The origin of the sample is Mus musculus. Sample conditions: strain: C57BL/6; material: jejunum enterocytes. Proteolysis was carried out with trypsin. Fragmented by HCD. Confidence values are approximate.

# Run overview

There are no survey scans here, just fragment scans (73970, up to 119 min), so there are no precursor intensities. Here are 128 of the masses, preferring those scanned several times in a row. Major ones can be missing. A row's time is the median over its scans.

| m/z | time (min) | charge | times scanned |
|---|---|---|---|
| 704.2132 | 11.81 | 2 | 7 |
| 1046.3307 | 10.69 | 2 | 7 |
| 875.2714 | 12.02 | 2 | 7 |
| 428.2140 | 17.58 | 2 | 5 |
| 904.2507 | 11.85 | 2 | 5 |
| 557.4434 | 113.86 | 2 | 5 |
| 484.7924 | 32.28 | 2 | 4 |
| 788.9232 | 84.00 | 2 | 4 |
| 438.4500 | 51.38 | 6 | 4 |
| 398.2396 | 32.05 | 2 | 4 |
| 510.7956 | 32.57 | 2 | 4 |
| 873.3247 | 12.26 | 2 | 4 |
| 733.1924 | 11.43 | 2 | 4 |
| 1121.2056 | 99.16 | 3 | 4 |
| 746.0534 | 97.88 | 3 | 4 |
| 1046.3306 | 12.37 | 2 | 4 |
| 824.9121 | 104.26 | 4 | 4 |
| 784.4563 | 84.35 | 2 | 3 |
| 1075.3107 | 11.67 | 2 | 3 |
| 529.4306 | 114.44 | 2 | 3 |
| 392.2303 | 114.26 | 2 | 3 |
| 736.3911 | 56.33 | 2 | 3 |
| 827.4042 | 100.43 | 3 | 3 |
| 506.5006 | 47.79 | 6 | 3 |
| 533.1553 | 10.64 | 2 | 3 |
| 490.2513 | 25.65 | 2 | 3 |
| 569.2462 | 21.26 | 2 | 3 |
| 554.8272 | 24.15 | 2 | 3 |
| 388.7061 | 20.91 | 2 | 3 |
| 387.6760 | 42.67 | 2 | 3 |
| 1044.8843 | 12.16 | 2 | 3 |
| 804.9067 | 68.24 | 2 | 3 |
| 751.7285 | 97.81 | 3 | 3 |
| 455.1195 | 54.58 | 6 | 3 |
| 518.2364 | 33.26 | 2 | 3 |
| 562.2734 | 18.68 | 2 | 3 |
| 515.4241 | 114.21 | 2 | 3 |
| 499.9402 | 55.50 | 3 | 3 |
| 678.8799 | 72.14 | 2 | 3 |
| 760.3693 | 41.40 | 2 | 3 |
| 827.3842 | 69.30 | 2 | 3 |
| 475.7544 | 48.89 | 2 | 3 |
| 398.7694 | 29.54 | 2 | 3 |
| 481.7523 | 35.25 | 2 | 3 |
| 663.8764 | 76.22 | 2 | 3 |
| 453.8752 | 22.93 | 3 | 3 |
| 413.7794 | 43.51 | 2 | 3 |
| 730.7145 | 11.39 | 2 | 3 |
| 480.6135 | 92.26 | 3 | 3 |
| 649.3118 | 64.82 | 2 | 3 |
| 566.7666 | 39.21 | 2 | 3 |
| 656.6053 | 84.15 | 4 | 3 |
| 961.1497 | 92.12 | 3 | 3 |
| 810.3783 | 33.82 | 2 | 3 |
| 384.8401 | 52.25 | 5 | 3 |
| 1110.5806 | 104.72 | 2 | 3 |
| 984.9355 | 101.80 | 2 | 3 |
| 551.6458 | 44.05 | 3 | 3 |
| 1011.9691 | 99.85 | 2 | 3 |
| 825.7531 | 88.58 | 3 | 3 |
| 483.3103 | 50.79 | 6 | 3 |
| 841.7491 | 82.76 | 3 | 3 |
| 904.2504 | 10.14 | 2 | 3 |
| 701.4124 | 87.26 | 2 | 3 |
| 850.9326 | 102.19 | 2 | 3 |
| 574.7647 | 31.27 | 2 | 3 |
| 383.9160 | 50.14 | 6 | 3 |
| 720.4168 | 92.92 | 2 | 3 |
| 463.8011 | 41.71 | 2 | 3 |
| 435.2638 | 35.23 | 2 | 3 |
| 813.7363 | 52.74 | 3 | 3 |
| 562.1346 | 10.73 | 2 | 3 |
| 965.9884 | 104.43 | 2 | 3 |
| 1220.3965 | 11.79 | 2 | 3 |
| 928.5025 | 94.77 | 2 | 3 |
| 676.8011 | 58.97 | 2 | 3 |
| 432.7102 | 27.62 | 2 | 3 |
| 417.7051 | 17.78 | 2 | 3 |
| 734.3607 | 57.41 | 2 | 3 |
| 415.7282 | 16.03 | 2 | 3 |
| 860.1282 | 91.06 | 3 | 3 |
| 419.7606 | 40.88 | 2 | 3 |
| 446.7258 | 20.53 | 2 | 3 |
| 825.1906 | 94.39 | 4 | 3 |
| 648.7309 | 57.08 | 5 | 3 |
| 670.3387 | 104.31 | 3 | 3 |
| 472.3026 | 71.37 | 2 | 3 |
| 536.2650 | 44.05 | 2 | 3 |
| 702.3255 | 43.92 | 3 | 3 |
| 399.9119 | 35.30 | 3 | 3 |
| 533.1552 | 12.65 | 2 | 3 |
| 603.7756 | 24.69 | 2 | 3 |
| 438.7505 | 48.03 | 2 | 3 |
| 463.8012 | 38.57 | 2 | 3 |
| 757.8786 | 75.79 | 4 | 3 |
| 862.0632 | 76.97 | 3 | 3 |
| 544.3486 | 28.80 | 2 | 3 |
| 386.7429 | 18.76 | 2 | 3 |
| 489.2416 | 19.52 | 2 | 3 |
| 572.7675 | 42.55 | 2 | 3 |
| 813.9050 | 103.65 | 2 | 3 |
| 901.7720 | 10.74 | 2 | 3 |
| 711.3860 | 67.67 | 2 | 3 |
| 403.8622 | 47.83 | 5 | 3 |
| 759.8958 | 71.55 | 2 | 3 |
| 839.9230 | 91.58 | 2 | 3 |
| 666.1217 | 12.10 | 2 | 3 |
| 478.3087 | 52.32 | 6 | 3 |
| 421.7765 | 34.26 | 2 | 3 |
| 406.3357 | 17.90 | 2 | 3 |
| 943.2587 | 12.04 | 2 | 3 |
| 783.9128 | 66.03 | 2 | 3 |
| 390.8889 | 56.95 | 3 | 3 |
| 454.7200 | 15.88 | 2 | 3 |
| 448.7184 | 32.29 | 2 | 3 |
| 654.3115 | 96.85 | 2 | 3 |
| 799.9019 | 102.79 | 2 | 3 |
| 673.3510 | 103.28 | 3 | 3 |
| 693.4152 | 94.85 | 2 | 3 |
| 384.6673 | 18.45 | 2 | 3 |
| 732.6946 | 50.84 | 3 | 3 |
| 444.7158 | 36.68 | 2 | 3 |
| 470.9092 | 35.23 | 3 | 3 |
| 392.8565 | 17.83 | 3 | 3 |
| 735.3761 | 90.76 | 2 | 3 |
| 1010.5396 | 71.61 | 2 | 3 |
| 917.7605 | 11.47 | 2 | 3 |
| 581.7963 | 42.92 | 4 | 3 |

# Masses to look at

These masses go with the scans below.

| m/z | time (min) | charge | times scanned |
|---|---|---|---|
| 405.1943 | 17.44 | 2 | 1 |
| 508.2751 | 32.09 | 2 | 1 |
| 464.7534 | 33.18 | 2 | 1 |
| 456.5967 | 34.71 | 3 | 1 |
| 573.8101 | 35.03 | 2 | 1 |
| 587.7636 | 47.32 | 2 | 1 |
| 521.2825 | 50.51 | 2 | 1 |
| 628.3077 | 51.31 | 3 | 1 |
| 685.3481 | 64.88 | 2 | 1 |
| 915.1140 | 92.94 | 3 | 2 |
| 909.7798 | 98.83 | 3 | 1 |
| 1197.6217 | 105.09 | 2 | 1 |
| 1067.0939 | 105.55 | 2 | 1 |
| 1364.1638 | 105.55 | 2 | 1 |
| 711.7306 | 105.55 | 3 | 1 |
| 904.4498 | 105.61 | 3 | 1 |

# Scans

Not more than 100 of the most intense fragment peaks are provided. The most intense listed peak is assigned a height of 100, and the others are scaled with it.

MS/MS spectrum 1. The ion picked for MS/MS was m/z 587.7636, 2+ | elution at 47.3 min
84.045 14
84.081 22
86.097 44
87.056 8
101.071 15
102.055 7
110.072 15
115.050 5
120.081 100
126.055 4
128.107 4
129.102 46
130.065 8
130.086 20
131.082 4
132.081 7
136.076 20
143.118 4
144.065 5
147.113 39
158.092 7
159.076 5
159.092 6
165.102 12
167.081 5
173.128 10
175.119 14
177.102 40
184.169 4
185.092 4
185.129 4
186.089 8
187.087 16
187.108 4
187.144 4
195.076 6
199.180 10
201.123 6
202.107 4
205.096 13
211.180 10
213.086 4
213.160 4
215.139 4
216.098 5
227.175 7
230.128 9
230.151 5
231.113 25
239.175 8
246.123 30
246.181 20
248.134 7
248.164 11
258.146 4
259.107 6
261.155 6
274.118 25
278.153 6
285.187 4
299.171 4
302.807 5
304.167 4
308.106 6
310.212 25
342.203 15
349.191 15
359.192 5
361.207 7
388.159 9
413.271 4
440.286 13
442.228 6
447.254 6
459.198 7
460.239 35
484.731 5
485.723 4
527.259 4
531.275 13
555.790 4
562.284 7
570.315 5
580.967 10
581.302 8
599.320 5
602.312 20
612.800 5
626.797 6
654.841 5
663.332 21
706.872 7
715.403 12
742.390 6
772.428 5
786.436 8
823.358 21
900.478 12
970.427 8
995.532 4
Leading candidate: GFFC[Carbamidomethyl]TDNSVK
Estimated probability: 0.99
Identified fragments: 147.11 = y1; 246.18 = y2; 447.25 = y4; 562.28 = y5; 663.33 = y6; 823.36 = y7; 970.43 = y8; 485.72 = y8++; 205.10 = b2; 129.10 = y1-H2O; 130.09 = y1-NH3; 187.09 = b2-H2O; 177.10 = a2; 84.08 = Imm-K-NH3; 87.06 = Imm-N; 120.08 = Imm-F

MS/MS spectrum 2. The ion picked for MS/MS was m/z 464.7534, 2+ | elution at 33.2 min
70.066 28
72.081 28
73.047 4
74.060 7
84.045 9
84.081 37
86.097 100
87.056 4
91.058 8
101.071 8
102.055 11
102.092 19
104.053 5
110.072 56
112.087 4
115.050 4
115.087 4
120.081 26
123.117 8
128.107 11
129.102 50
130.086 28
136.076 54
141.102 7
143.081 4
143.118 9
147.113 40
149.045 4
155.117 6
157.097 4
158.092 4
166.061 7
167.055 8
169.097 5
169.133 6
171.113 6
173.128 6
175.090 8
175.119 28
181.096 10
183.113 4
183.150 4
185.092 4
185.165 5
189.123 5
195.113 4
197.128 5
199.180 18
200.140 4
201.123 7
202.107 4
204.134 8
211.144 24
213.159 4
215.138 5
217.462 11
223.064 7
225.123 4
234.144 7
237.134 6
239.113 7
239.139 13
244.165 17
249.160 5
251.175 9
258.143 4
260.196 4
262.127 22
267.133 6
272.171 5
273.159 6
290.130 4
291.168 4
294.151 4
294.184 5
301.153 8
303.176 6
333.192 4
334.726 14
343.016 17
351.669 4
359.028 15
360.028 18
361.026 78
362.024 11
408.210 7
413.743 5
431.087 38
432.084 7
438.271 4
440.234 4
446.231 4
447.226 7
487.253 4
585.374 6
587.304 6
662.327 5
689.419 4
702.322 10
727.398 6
Leading candidate: ILDFHQR
Estimated probability: 0.99
Identified fragments: 175.12 = y1; 303.18 = y2; 440.23 = y3; 587.30 = y4; 294.15 = y4++; 702.32 = y5; 351.67 = y5++; 408.21 = y6++; 158.09 = y1-NH3; 199.18 = a2; 84.05 = Imm-Q-NH3; 86.10 = Imm-L/I; 101.07 = Imm-Q; 110.07 = Imm-H; 112.09 = Imm-R-NH3; 120.08 = Imm-F

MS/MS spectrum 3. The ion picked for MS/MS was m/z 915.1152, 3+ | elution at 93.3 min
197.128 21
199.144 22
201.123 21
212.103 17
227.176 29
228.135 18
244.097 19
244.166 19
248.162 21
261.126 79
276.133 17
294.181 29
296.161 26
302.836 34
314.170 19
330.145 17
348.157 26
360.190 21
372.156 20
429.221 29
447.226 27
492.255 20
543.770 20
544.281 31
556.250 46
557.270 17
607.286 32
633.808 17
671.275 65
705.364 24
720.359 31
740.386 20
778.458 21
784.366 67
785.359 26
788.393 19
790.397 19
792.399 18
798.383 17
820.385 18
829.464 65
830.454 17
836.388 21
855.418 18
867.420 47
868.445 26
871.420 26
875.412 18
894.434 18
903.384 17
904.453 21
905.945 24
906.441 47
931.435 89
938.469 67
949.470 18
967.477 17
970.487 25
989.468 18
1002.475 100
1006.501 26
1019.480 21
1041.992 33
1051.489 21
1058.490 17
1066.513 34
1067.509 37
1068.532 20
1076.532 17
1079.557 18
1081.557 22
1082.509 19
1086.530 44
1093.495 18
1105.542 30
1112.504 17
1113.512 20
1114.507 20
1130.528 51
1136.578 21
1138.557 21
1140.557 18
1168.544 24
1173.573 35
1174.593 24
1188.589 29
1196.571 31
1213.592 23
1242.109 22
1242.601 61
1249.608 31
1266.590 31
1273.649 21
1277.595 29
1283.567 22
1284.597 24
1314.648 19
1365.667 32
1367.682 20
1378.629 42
Leading candidate: IM[Oxidation]SVVDPNHSGLVTFQAFIDFM[Oxidation]SR
Estimated probability: 0.99
Identified fragments: 556.25 = y4; 671.28 = y5; 784.37 = y6; 931.44 = y7; 1002.48 = y8; 1130.53 = y9; 1277.60 = y10; 1378.63 = y11; 1041.99 = y18++; 1242.11 = y22++; 261.13 = b2; 348.16 = b3; 447.23 = b4; 1266.59 = b12; 633.81 = b12++; 1365.67 = b13; 871.42 = b16++; 492.26 = y4-CH4SO; 938.47 = y8-CH4SO; 1112.50 = y9-H2O; 1113.51 = y9-NH3; 1213.59 = y10-CH4SO; 1314.65 = y11-CH4SO; 1140.56 = y20-NH3++; 197.13 = b2-CH4SO; 330.15 = b3-H2O; 429.22 = b4-H2O; 1249.61 = b12-NH3; 798.38 = b15-H2O++; 314.17 = internal VVD; 1114.51 = y9-NH3 M+1; 1242.60 = y22++ M+1

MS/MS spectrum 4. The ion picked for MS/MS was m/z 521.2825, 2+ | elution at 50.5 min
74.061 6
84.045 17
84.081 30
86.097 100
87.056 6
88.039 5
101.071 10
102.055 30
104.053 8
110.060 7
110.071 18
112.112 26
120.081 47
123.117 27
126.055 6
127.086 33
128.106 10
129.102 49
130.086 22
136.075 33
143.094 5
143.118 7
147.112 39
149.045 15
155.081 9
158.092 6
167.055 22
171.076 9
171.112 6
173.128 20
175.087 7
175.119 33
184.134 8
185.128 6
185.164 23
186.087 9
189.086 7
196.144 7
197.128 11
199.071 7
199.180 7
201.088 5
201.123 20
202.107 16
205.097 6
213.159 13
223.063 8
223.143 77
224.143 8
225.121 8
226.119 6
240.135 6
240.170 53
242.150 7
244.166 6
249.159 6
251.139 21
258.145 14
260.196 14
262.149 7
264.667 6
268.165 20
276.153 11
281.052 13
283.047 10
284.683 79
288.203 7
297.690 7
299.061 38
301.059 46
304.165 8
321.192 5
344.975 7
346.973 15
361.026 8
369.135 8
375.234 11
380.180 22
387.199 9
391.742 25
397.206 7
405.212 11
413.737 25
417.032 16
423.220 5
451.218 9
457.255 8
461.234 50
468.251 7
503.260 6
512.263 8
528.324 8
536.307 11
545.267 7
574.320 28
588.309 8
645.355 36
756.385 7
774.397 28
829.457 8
Leading candidate: [Delta:H(2)C(2)]-QLEALGQEK
Estimated probability: 0.85
Identified fragments: 147.11 = y1; 276.15 = y2; 461.23 = y4; 574.32 = y5; 645.36 = y6; 774.40 = y7; 155.08 = b1; 268.17 = b2; 397.21 = b3; 129.10 = y1-H2O; 130.09 = y1-NH3; 258.15 = y2-H2O; 756.39 = y7-H2O; 251.14 = b2-NH3; 380.18 = b3-NH3; 451.22 = b4-NH3; 127.09 = a1; 240.17 = a2; 242.15 = internal ALG; 84.05 = Imm-E-H2O; 84.08 = Imm-K-NH3; 86.10 = Imm-L/I; 101.07 = Imm-Q; 102.06 = Imm-E

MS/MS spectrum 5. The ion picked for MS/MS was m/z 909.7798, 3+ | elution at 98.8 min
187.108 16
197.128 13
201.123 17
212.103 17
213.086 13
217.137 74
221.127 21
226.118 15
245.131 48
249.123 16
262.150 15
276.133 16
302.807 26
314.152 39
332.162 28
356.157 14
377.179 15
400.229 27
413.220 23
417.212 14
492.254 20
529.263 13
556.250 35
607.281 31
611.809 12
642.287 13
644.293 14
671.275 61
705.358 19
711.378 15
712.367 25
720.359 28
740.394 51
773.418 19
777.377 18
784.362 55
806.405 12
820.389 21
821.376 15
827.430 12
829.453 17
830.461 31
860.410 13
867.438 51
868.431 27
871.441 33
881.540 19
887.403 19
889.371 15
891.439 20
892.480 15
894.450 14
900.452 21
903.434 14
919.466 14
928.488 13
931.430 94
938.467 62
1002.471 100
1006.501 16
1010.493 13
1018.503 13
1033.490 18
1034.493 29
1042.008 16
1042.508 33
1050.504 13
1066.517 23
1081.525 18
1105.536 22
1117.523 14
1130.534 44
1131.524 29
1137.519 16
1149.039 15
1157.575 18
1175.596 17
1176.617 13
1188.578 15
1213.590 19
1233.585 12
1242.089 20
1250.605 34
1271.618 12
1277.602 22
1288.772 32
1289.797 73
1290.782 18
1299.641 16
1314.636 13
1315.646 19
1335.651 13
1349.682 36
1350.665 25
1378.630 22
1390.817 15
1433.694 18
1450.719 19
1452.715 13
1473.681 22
Against scan 3, this peptide measures about 16.01 Da lighter. Recurring here: that scan's y6, y7, y8, y9, y10, y11, y18++ and y22++. Moved by the same mass: scan 3's b12 to 1250.61, b13 to 1349.68.
Leading candidate: IMSVVDPNHSGLVTFQAFIDFM[Oxidation]SR
Estimated probability: 0.99
Identified fragments: 262.15 = y2; 556.25 = y4; 671.28 = y5; 784.36 = y6; 931.43 = y7; 1002.47 = y8; 1130.53 = y9; 1277.60 = y10; 1378.63 = y11; 1042.01 = y18++; 1149.04 = y20++; 1242.09 = y22++; 245.13 = b2; 332.16 = b3; 1137.52 = b11; 1250.61 = b12; 1349.68 = b13; 1450.72 = b14; 1233.59 = b22++; 492.25 = y4-CH4SO; 607.28 = y5-CH4SO; 720.36 = y6-CH4SO; 938.47 = y8-CH4SO; 1213.59 = y10-CH4SO; 1314.64 = y11-CH4SO; 1033.49 = y18-NH3++; 314.15 = b3-H2O; 413.22 = b4-H2O; 1433.69 = b14-NH3; 217.14 = a2; 377.18 = internal TFQ; 417.21 = internal MSVV; 1042.51 = y18++ M+1; 1315.65 = y11-CH4SO M+1

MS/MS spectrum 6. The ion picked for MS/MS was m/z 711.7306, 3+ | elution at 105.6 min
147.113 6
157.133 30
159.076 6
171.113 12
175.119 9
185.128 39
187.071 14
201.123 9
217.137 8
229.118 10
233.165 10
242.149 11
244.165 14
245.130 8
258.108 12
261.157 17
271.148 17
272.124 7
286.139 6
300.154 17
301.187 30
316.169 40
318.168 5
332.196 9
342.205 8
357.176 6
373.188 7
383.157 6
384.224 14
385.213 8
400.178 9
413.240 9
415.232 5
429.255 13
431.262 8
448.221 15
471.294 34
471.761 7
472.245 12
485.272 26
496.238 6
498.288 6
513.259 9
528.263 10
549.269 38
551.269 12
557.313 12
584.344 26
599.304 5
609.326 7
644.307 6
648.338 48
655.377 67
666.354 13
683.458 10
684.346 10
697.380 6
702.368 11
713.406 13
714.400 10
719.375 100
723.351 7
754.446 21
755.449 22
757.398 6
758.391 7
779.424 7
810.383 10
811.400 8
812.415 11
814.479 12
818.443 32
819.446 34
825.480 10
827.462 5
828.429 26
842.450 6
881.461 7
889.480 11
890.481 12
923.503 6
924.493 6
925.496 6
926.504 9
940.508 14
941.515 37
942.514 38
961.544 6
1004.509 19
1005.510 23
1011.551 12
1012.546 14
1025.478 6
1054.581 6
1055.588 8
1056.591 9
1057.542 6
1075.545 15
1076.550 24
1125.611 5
Leading candidate: FLAVIVEASGGGAFMVLPLNK
Estimated probability: 0.90
Identified fragments: 147.11 = y1; 471.29 = y4; 683.46 = y6; 814.48 = y7; 961.54 = y8; 261.16 = b2; 332.20 = b3; 431.26 = b4; 754.45 = b7-H2O; 825.48 = b8-H2O; 233.17 = a2

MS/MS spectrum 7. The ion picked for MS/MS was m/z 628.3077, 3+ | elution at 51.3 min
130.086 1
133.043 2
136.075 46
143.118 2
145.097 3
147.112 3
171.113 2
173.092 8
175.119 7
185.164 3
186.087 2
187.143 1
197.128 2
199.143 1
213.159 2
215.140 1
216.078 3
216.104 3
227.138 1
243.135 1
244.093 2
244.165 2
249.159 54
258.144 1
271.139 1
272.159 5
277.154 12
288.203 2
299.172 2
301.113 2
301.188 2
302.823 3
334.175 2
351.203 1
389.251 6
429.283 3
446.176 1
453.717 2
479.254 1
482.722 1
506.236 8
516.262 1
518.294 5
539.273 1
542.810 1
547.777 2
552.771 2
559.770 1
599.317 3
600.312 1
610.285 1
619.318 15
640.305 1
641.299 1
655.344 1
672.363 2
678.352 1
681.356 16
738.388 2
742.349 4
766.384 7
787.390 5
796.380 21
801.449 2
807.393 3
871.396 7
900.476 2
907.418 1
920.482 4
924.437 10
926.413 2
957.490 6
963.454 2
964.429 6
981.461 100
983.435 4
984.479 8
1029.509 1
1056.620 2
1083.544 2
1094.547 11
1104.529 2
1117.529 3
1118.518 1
Leading candidate: RAYDLFC[Carbamidomethyl]GLDQDKGPK
Estimated probability: 0.99
Identified fragments: 147.11 = y1; 244.17 = y2; 301.19 = y3; 429.28 = y4; 672.36 = y6; 787.39 = y7; 900.48 = y8; 957.49 = y9; 479.25 = y9++; 1117.53 = y10; 506.24 = b4; 619.32 = b5; 766.38 = b6; 926.41 = b7; 983.44 = b8; 130.09 = y1-NH3; 227.14 = y2-NH3; 655.34 = y6-NH3; 738.39 = a6; 133.04 = Imm-C(cam); 136.08 = Imm-Y
Probably mixed in: TAVLETM[Oxidation]TAFR, 2+, precursor 628.32. Ions: 173.09 = b2; 175.12 = y1; 272.16 = b3; 742.35 = y6; 871.40 = y7; 984.48 = y8; 1083.54 = y9

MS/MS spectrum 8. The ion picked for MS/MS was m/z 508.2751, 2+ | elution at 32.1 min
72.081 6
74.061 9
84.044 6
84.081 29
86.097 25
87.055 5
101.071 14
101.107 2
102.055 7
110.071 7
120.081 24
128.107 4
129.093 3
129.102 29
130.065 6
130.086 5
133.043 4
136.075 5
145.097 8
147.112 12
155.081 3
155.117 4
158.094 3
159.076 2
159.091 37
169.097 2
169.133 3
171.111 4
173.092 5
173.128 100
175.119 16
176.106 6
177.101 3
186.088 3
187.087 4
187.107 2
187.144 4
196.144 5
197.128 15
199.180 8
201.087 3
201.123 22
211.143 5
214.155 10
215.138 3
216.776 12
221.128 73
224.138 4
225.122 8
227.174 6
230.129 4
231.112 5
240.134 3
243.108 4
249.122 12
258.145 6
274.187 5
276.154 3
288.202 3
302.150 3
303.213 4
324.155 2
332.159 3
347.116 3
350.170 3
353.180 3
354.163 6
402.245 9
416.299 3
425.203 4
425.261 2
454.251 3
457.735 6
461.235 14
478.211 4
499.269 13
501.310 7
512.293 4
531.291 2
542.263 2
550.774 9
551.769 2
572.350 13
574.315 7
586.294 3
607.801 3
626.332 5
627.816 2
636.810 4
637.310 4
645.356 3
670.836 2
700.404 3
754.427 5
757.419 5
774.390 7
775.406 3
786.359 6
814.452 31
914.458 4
Relative to scan 4, this peptide measures about 26.01 Da lighter. Shared peaks include scan 4's y1, y2, y4, y5, y6 and y7.
Leading candidate: QLEALGQEK
Estimated probability: 0.99
Identified fragments: 147.11 = y1; 276.15 = y2; 461.24 = y4; 574.32 = y5; 645.36 = y6; 774.39 = y7; 129.10 = y1-H2O; 130.09 = y1-NH3; 258.15 = y2-H2O; 224.14 = b2-H2O; 225.12 = b2-NH3; 353.18 = b3-H2O; 354.16 = b3-NH3; 425.20 = b4-NH3; 101.07 = a1; 214.16 = a2; 499.27 = precursor-H2O++; 84.04 = Imm-E-H2O; 84.08 = Imm-K-NH3; 86.10 = Imm-L/I; 101.11 = Imm-K; 102.06 = Imm-E

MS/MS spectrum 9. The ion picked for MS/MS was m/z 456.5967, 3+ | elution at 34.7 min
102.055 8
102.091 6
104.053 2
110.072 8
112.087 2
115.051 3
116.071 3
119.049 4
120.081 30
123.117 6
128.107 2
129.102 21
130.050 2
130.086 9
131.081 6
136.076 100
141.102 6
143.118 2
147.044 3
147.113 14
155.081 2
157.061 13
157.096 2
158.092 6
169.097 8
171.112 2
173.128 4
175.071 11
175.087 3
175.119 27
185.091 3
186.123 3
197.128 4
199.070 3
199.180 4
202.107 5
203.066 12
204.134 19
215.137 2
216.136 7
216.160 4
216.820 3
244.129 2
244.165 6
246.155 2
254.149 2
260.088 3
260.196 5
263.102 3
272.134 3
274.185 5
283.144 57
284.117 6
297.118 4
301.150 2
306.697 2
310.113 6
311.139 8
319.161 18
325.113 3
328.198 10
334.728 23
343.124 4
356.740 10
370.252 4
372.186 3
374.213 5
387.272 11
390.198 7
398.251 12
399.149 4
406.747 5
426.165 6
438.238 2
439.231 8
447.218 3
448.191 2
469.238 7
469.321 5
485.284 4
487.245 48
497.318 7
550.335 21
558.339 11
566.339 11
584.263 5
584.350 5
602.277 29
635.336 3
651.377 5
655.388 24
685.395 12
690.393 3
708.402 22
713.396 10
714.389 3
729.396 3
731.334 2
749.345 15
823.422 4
Leading candidate: RGAIVSEPAIQAR
Estimated probability: 0.90
Identified fragments: 175.12 = y1; 246.16 = y2; 374.21 = y3; 558.34 = y5; 655.39 = y6; 328.20 = y6++; 398.25 = b4; 497.32 = b5; 584.35 = b6; 713.40 = b7; 158.09 = y1-NH3; 566.34 = b6-H2O; 469.32 = a5; 685.40 = a7; 102.06 = Imm-E; 112.09 = Imm-R-NH3
Probably mixed in: SDGTYLVR, 2+, precursor 455.74. Ions: 203.07 = b2; 260.09 = b3; 274.19 = y2; 387.27 = y3; 550.34 = y4; 651.38 = y5; 708.40 = y6

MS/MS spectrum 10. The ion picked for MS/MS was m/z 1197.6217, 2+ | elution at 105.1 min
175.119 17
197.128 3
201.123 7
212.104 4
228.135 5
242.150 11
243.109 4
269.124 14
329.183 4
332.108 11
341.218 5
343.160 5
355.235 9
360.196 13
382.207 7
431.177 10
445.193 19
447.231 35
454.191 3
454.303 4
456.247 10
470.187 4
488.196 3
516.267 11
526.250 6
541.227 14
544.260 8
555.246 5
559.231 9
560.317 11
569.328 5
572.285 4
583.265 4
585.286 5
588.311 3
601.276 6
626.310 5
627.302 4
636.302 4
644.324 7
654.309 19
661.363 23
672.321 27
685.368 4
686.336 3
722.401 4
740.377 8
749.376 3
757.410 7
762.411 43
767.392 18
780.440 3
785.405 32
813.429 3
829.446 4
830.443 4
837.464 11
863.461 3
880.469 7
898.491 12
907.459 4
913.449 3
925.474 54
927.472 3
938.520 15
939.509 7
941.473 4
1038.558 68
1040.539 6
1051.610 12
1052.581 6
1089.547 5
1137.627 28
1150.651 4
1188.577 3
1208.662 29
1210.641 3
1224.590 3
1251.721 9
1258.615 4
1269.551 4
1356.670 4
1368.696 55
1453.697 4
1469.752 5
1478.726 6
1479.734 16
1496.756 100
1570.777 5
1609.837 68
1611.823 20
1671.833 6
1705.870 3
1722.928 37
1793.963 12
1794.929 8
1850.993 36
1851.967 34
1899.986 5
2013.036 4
Leading candidate: LSEDVGALIQC[Carbamidomethyl]AVLYTTISGQR
Estimated probability: 0.99
Identified fragments: 175.12 = y1; 360.20 = y3; 447.23 = y4; 560.32 = y5; 661.36 = y6; 762.41 = y7; 925.47 = y8; 1038.56 = y9; 1137.63 = y10; 1208.66 = y11; 1368.70 = y12; 1496.76 = y13; 1609.84 = y14; 1722.93 = y15; 1793.96 = y16; 1850.99 = y17; 201.12 = b2; 445.19 = b4; 544.26 = b5; 672.32 = b7; 785.41 = b8; 898.49 = b9; 907.46 = y8-H2O; 1479.73 = y13-NH3; 526.25 = b5-H2O; 654.31 = b7-H2O; 767.39 = b8-H2O; 880.47 = b9-H2O; 516.27 = a5; 644.32 = a7; 757.41 = a8; 228.14 = internal VGA; 242.15 = internal IQ; 332.11 = internal SED; 341.22 = internal VGAL; 343.16 = internal DVGA; 355.24 = internal LIQ; 431.18 = internal SEDV

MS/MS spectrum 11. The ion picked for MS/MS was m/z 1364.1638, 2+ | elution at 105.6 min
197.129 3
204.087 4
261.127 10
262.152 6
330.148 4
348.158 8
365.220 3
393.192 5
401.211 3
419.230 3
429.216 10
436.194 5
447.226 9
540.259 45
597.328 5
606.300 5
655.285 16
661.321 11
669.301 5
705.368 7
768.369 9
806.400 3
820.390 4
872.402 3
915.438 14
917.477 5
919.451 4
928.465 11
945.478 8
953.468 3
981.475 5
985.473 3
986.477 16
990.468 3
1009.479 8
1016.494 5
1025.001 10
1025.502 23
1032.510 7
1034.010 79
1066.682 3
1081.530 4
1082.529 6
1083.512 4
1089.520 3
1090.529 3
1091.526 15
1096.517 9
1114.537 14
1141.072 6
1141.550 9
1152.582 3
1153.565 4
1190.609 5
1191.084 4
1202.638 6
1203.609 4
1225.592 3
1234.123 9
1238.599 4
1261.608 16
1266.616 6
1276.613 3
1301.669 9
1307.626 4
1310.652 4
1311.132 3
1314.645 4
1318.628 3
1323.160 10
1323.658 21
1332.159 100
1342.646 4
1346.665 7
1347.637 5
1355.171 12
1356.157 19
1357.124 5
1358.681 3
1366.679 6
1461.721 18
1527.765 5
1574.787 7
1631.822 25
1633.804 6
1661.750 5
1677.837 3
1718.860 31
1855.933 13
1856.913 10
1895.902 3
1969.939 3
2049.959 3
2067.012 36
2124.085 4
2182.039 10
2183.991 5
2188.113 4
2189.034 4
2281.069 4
Relative to scan 3, this peptide measures about 16.01 Da lighter. Shared peaks include that scan's b2, b3, b4 and b12. Moved by the same mass: scan 3's y6 to 768.37, y7 to 915.44, y8 to 986.48, y9 to 1114.54, y10 to 1261.61.
Leading candidate: IM[Oxidation]SVVDPNHSGLVTFQAFIDFMSR
Estimated probability: 0.99
Identified fragments: 262.15 = y2; 393.19 = y3; 540.26 = y4; 655.29 = y5; 768.37 = y6; 915.44 = y7; 986.48 = y8; 1114.54 = y9; 1261.61 = y10; 1461.72 = y12; 1574.79 = y13; 1631.82 = y14; 1718.86 = y15; 1855.93 = y16; 928.47 = y16++; 1969.94 = y17; 985.47 = y17++; 2067.01 = y18; 1034.01 = y18++; 2182.04 = y19; 1091.53 = y19++; 1141.07 = y20++; 1190.61 = y21++; 1234.12 = y22++; 1307.63 = y23++; 261.13 = b2; 348.16 = b3; 447.23 = b4; 661.32 = b6; 1009.48 = b9; 1096.52 = b10; 1266.62 = b12; 919.45 = y16-H2O++; 2049.96 = y18-NH3; 1025.00 = y18-H2O++; 1025.50 = y18-NH3++; 1082.53 = y19-H2O++; 1225.59 = y22-NH3++; 197.13 = b2-CH4SO; 330.15 = b3-H2O; 429.22 = b4-H2O; 597.33 = b6-CH4SO; 945.48 = b9-CH4SO; 1032.51 = b10-CH4SO; 2124.09 = b20-CH4SO; 419.23 = a4; 1355.17 = precursor-H2O++; 436.19 = internal PNHS; 606.30 = internal PNHSGL

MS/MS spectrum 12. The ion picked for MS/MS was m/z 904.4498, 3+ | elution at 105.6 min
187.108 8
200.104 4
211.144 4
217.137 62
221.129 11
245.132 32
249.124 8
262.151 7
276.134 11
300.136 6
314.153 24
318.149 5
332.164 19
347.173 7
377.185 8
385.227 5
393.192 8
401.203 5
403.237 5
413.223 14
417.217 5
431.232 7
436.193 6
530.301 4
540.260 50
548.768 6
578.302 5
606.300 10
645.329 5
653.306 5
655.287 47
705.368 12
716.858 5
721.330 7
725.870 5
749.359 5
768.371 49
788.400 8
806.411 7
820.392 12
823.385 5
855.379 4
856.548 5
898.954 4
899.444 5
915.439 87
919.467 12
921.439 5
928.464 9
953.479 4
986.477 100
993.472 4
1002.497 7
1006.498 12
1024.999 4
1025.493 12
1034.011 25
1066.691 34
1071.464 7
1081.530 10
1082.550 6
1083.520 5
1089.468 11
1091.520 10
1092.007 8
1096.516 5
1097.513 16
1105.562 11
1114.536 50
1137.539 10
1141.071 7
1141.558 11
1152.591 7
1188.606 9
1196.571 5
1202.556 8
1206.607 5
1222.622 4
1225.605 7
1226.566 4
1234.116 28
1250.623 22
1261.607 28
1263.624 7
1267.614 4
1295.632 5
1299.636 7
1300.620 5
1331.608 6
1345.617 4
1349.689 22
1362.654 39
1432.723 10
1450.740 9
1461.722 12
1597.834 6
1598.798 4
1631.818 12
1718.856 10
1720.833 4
Compared with scan 11, the neutral mass is about 15.99 Da lighter. Recurring here: that scan's y10, y12, y14, y15, y16++, y18++, y19++ and y22++. Shifted by that mass, divided by the ion's charge: scan 11's b3 to 332.16, b4 to 431.23, b6 to 645.33, b12 to 1250.62, y23++ to 1299.64.
Leading candidate: IMSVVDPNHSGLVTFQAFIDFMSR
Estimated probability: 0.99
Identified fragments: 262.15 = y2; 393.19 = y3; 540.26 = y4; 655.29 = y5; 768.37 = y6; 915.44 = y7; 986.48 = y8; 1114.54 = y9; 1261.61 = y10; 1362.65 = y11; 1461.72 = y12; 1631.82 = y14; 1718.86 = y15; 928.46 = y16++; 1034.01 = y18++; 1091.52 = y19++; 1234.12 = y22++; 1299.64 = y23++; 245.13 = b2; 332.16 = b3; 431.23 = b4; 530.30 = b5; 645.33 = b6; 1137.54 = b11; 1250.62 = b12; 1349.69 = b13; 1450.74 = b14; 725.87 = b14++; 898.95 = b17++; 1225.61 = b22++; 1096.52 = y9-H2O; 1097.51 = y9-NH3; 548.77 = y9-H2O++; 1345.62 = y11-NH3; 919.47 = y16-H2O++; 1025.00 = y18-H2O++; 1025.49 = y18-NH3++; 314.15 = b3-H2O; 413.22 = b4-H2O; 1432.72 = b14-H2O; 217.14 = a2; 403.24 = a4; 1222.62 = a12; 187.11 = internal SV; 200.10 = internal QA; 221.13 = internal TF-CO; 249.12 = internal TF; 276.13 = internal FQ; 300.14 = internal MSV-H2O; 318.15 = internal MSV; 347.17 = internal FQA; 377.19 = internal TFQ; 401.20 = internal SVVD; 417.22 = internal MSVV; 436.19 = internal PNHS; 606.30 = internal PNHSGL

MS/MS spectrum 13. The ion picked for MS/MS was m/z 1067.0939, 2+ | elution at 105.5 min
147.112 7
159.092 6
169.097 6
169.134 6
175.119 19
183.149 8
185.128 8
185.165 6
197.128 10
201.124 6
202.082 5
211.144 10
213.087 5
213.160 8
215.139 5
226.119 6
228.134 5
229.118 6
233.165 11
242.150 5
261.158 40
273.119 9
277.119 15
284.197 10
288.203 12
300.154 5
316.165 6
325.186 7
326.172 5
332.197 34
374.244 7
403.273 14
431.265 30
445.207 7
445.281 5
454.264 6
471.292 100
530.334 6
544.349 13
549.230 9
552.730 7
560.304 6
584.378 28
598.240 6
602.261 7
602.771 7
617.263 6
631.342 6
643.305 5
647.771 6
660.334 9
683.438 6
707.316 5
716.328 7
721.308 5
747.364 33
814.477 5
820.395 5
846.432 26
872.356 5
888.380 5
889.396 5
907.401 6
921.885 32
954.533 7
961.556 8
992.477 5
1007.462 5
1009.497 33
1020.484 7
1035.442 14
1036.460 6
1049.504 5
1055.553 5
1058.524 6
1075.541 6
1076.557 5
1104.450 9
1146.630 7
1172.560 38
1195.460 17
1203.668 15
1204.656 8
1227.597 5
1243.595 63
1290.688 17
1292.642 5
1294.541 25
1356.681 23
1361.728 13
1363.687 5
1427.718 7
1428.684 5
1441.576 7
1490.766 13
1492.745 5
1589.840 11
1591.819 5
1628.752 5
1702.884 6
Same neutral mass as scan 6, at another charge and at about the same time. The peaks in common include scan 6's b2, b3, b4, y1, y4, y7 and y8.
Leading candidate: FLAVIVEASGGGAFMVLPLNK
Estimated probability: 0.99
Identified fragments: 147.11 = y1; 374.24 = y3; 471.29 = y4; 584.38 = y5; 683.44 = y6; 814.48 = y7; 961.56 = y8; 1146.63 = y11; 1203.67 = y12; 1290.69 = y13; 1361.73 = y14; 1490.77 = y15; 1589.84 = y16; 261.16 = b2; 332.20 = b3; 431.27 = b4; 544.35 = b5; 454.26 = y4-NH3; 233.17 = a2; 403.27 = a4; 202.08 = internal SGG; 273.12 = internal ASGG; 284.20 = internal LAV; 300.15 = internal VEA; 325.19 = internal PLN

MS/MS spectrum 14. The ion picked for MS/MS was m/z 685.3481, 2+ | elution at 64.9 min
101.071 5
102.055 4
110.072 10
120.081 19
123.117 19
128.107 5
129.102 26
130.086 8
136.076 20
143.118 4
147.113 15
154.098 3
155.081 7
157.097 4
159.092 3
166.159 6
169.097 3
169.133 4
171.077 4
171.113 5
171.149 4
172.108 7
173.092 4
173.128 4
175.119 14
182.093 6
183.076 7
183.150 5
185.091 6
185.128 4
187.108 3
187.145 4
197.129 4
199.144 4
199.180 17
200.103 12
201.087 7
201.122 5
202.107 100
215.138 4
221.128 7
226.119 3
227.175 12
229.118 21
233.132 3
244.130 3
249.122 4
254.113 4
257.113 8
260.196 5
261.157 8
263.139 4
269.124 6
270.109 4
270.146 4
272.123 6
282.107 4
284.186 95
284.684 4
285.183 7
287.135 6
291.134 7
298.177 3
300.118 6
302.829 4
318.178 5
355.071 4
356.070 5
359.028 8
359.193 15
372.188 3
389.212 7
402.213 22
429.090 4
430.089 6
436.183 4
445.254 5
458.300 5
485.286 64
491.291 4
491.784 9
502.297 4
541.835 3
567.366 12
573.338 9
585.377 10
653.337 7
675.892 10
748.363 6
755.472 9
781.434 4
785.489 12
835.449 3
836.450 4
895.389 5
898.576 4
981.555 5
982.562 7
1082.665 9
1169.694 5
Leading candidate: LLTFM[Oxidation]GMAVENK
Estimated probability: 0.90
Identified fragments: 147.11 = y1; 261.16 = y2; 748.36 = y7; 895.39 = y8; 227.18 = b2; 129.10 = y1-H2O; 130.09 = y1-NH3; 244.13 = y2-NH3; 372.19 = y3-H2O; 199.18 = a2; 102.06 = Imm-E; 120.08 = Imm-F
Probably mixed in: QASPSIVIALAGNK, 2+, precursor 684.89. Ions: 200.10 = b2; 287.14 = b3; 318.18 = y3; 389.21 = y4; 502.30 = y5; 573.34 = y6; 785.49 = y8; 898.58 = y9; 1169.69 = y12

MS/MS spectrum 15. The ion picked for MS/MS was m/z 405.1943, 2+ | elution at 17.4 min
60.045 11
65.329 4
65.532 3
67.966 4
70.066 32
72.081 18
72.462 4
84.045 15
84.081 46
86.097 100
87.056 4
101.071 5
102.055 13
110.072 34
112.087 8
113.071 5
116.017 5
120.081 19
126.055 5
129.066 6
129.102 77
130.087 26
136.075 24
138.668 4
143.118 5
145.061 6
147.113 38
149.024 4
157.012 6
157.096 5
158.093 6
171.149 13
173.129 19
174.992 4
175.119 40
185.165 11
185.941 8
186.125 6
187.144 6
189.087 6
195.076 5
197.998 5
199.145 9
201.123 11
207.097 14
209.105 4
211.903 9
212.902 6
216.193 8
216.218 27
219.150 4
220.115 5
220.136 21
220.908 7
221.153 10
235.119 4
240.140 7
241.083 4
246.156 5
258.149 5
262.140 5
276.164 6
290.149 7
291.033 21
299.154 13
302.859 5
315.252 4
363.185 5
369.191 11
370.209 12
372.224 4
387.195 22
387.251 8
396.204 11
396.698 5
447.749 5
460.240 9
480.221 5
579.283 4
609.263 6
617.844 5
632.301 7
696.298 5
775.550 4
Leading candidate: LSESM[Oxidation]AR
Estimated probability: 0.98
Identified fragments: 175.12 = y1; 246.16 = y2; 480.22 = y4; 609.26 = y5; 696.30 = y6; 201.12 = b2; 158.09 = y1-NH3; 632.30 = y6-CH4SO; 173.13 = a2; 60.05 = Imm-S; 84.05 = Imm-E-H2O; 86.10 = Imm-L/I; 102.06 = Imm-E; 112.09 = Imm-R-NH3

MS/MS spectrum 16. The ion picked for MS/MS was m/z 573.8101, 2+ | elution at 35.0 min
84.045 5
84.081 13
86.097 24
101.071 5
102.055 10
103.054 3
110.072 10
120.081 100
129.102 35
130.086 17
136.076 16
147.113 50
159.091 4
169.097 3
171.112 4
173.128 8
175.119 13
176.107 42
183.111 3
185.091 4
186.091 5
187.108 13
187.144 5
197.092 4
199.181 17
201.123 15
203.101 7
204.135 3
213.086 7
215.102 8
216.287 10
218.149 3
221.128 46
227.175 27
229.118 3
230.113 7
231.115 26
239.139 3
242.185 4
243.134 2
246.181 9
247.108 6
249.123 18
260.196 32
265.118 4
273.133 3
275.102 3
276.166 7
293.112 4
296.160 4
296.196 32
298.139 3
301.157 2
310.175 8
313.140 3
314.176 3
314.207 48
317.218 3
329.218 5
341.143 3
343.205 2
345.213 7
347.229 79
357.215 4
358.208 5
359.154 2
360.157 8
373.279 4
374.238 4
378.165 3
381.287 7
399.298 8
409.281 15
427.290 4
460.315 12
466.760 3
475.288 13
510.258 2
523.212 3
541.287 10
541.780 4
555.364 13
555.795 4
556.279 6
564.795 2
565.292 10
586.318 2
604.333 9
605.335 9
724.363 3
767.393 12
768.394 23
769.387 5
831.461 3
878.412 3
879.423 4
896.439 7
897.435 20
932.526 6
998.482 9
Leading candidate: not identified

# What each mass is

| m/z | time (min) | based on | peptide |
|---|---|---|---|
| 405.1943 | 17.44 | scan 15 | LSESM[Oxidation]AR |
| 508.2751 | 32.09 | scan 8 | QLEALGQEK |
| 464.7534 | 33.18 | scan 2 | ILDFHQR |
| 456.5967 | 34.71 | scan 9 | RGAIVSEPAIQAR |
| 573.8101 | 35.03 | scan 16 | unlabelled |
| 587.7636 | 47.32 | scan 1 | GFFC[Carbamidomethyl]TDNSVK |
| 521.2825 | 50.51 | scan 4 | [Delta:H(2)C(2)]-QLEALGQEK |
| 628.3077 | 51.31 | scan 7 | RAYDLFC[Carbamidomethyl]GLDQDKGPK |
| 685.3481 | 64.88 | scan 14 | LLTFM[Oxidation]GMAVENK |
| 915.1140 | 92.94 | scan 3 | IM[Oxidation]SVVDPNHSGLVTFQAFIDFM[Oxidation]SR |
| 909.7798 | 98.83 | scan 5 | IMSVVDPNHSGLVTFQAFIDFM[Oxidation]SR |
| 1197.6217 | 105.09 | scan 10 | LSEDVGALIQC[Carbamidomethyl]AVLYTTISGQR |
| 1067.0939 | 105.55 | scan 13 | FLAVIVEASGGGAFMVLPLNK |
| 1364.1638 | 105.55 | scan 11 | IM[Oxidation]SVVDPNHSGLVTFQAFIDFMSR |
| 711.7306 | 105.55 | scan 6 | FLAVIVEASGGGAFMVLPLNK |
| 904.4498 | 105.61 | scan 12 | IMSVVDPNHSGLVTFQAFIDFMSR |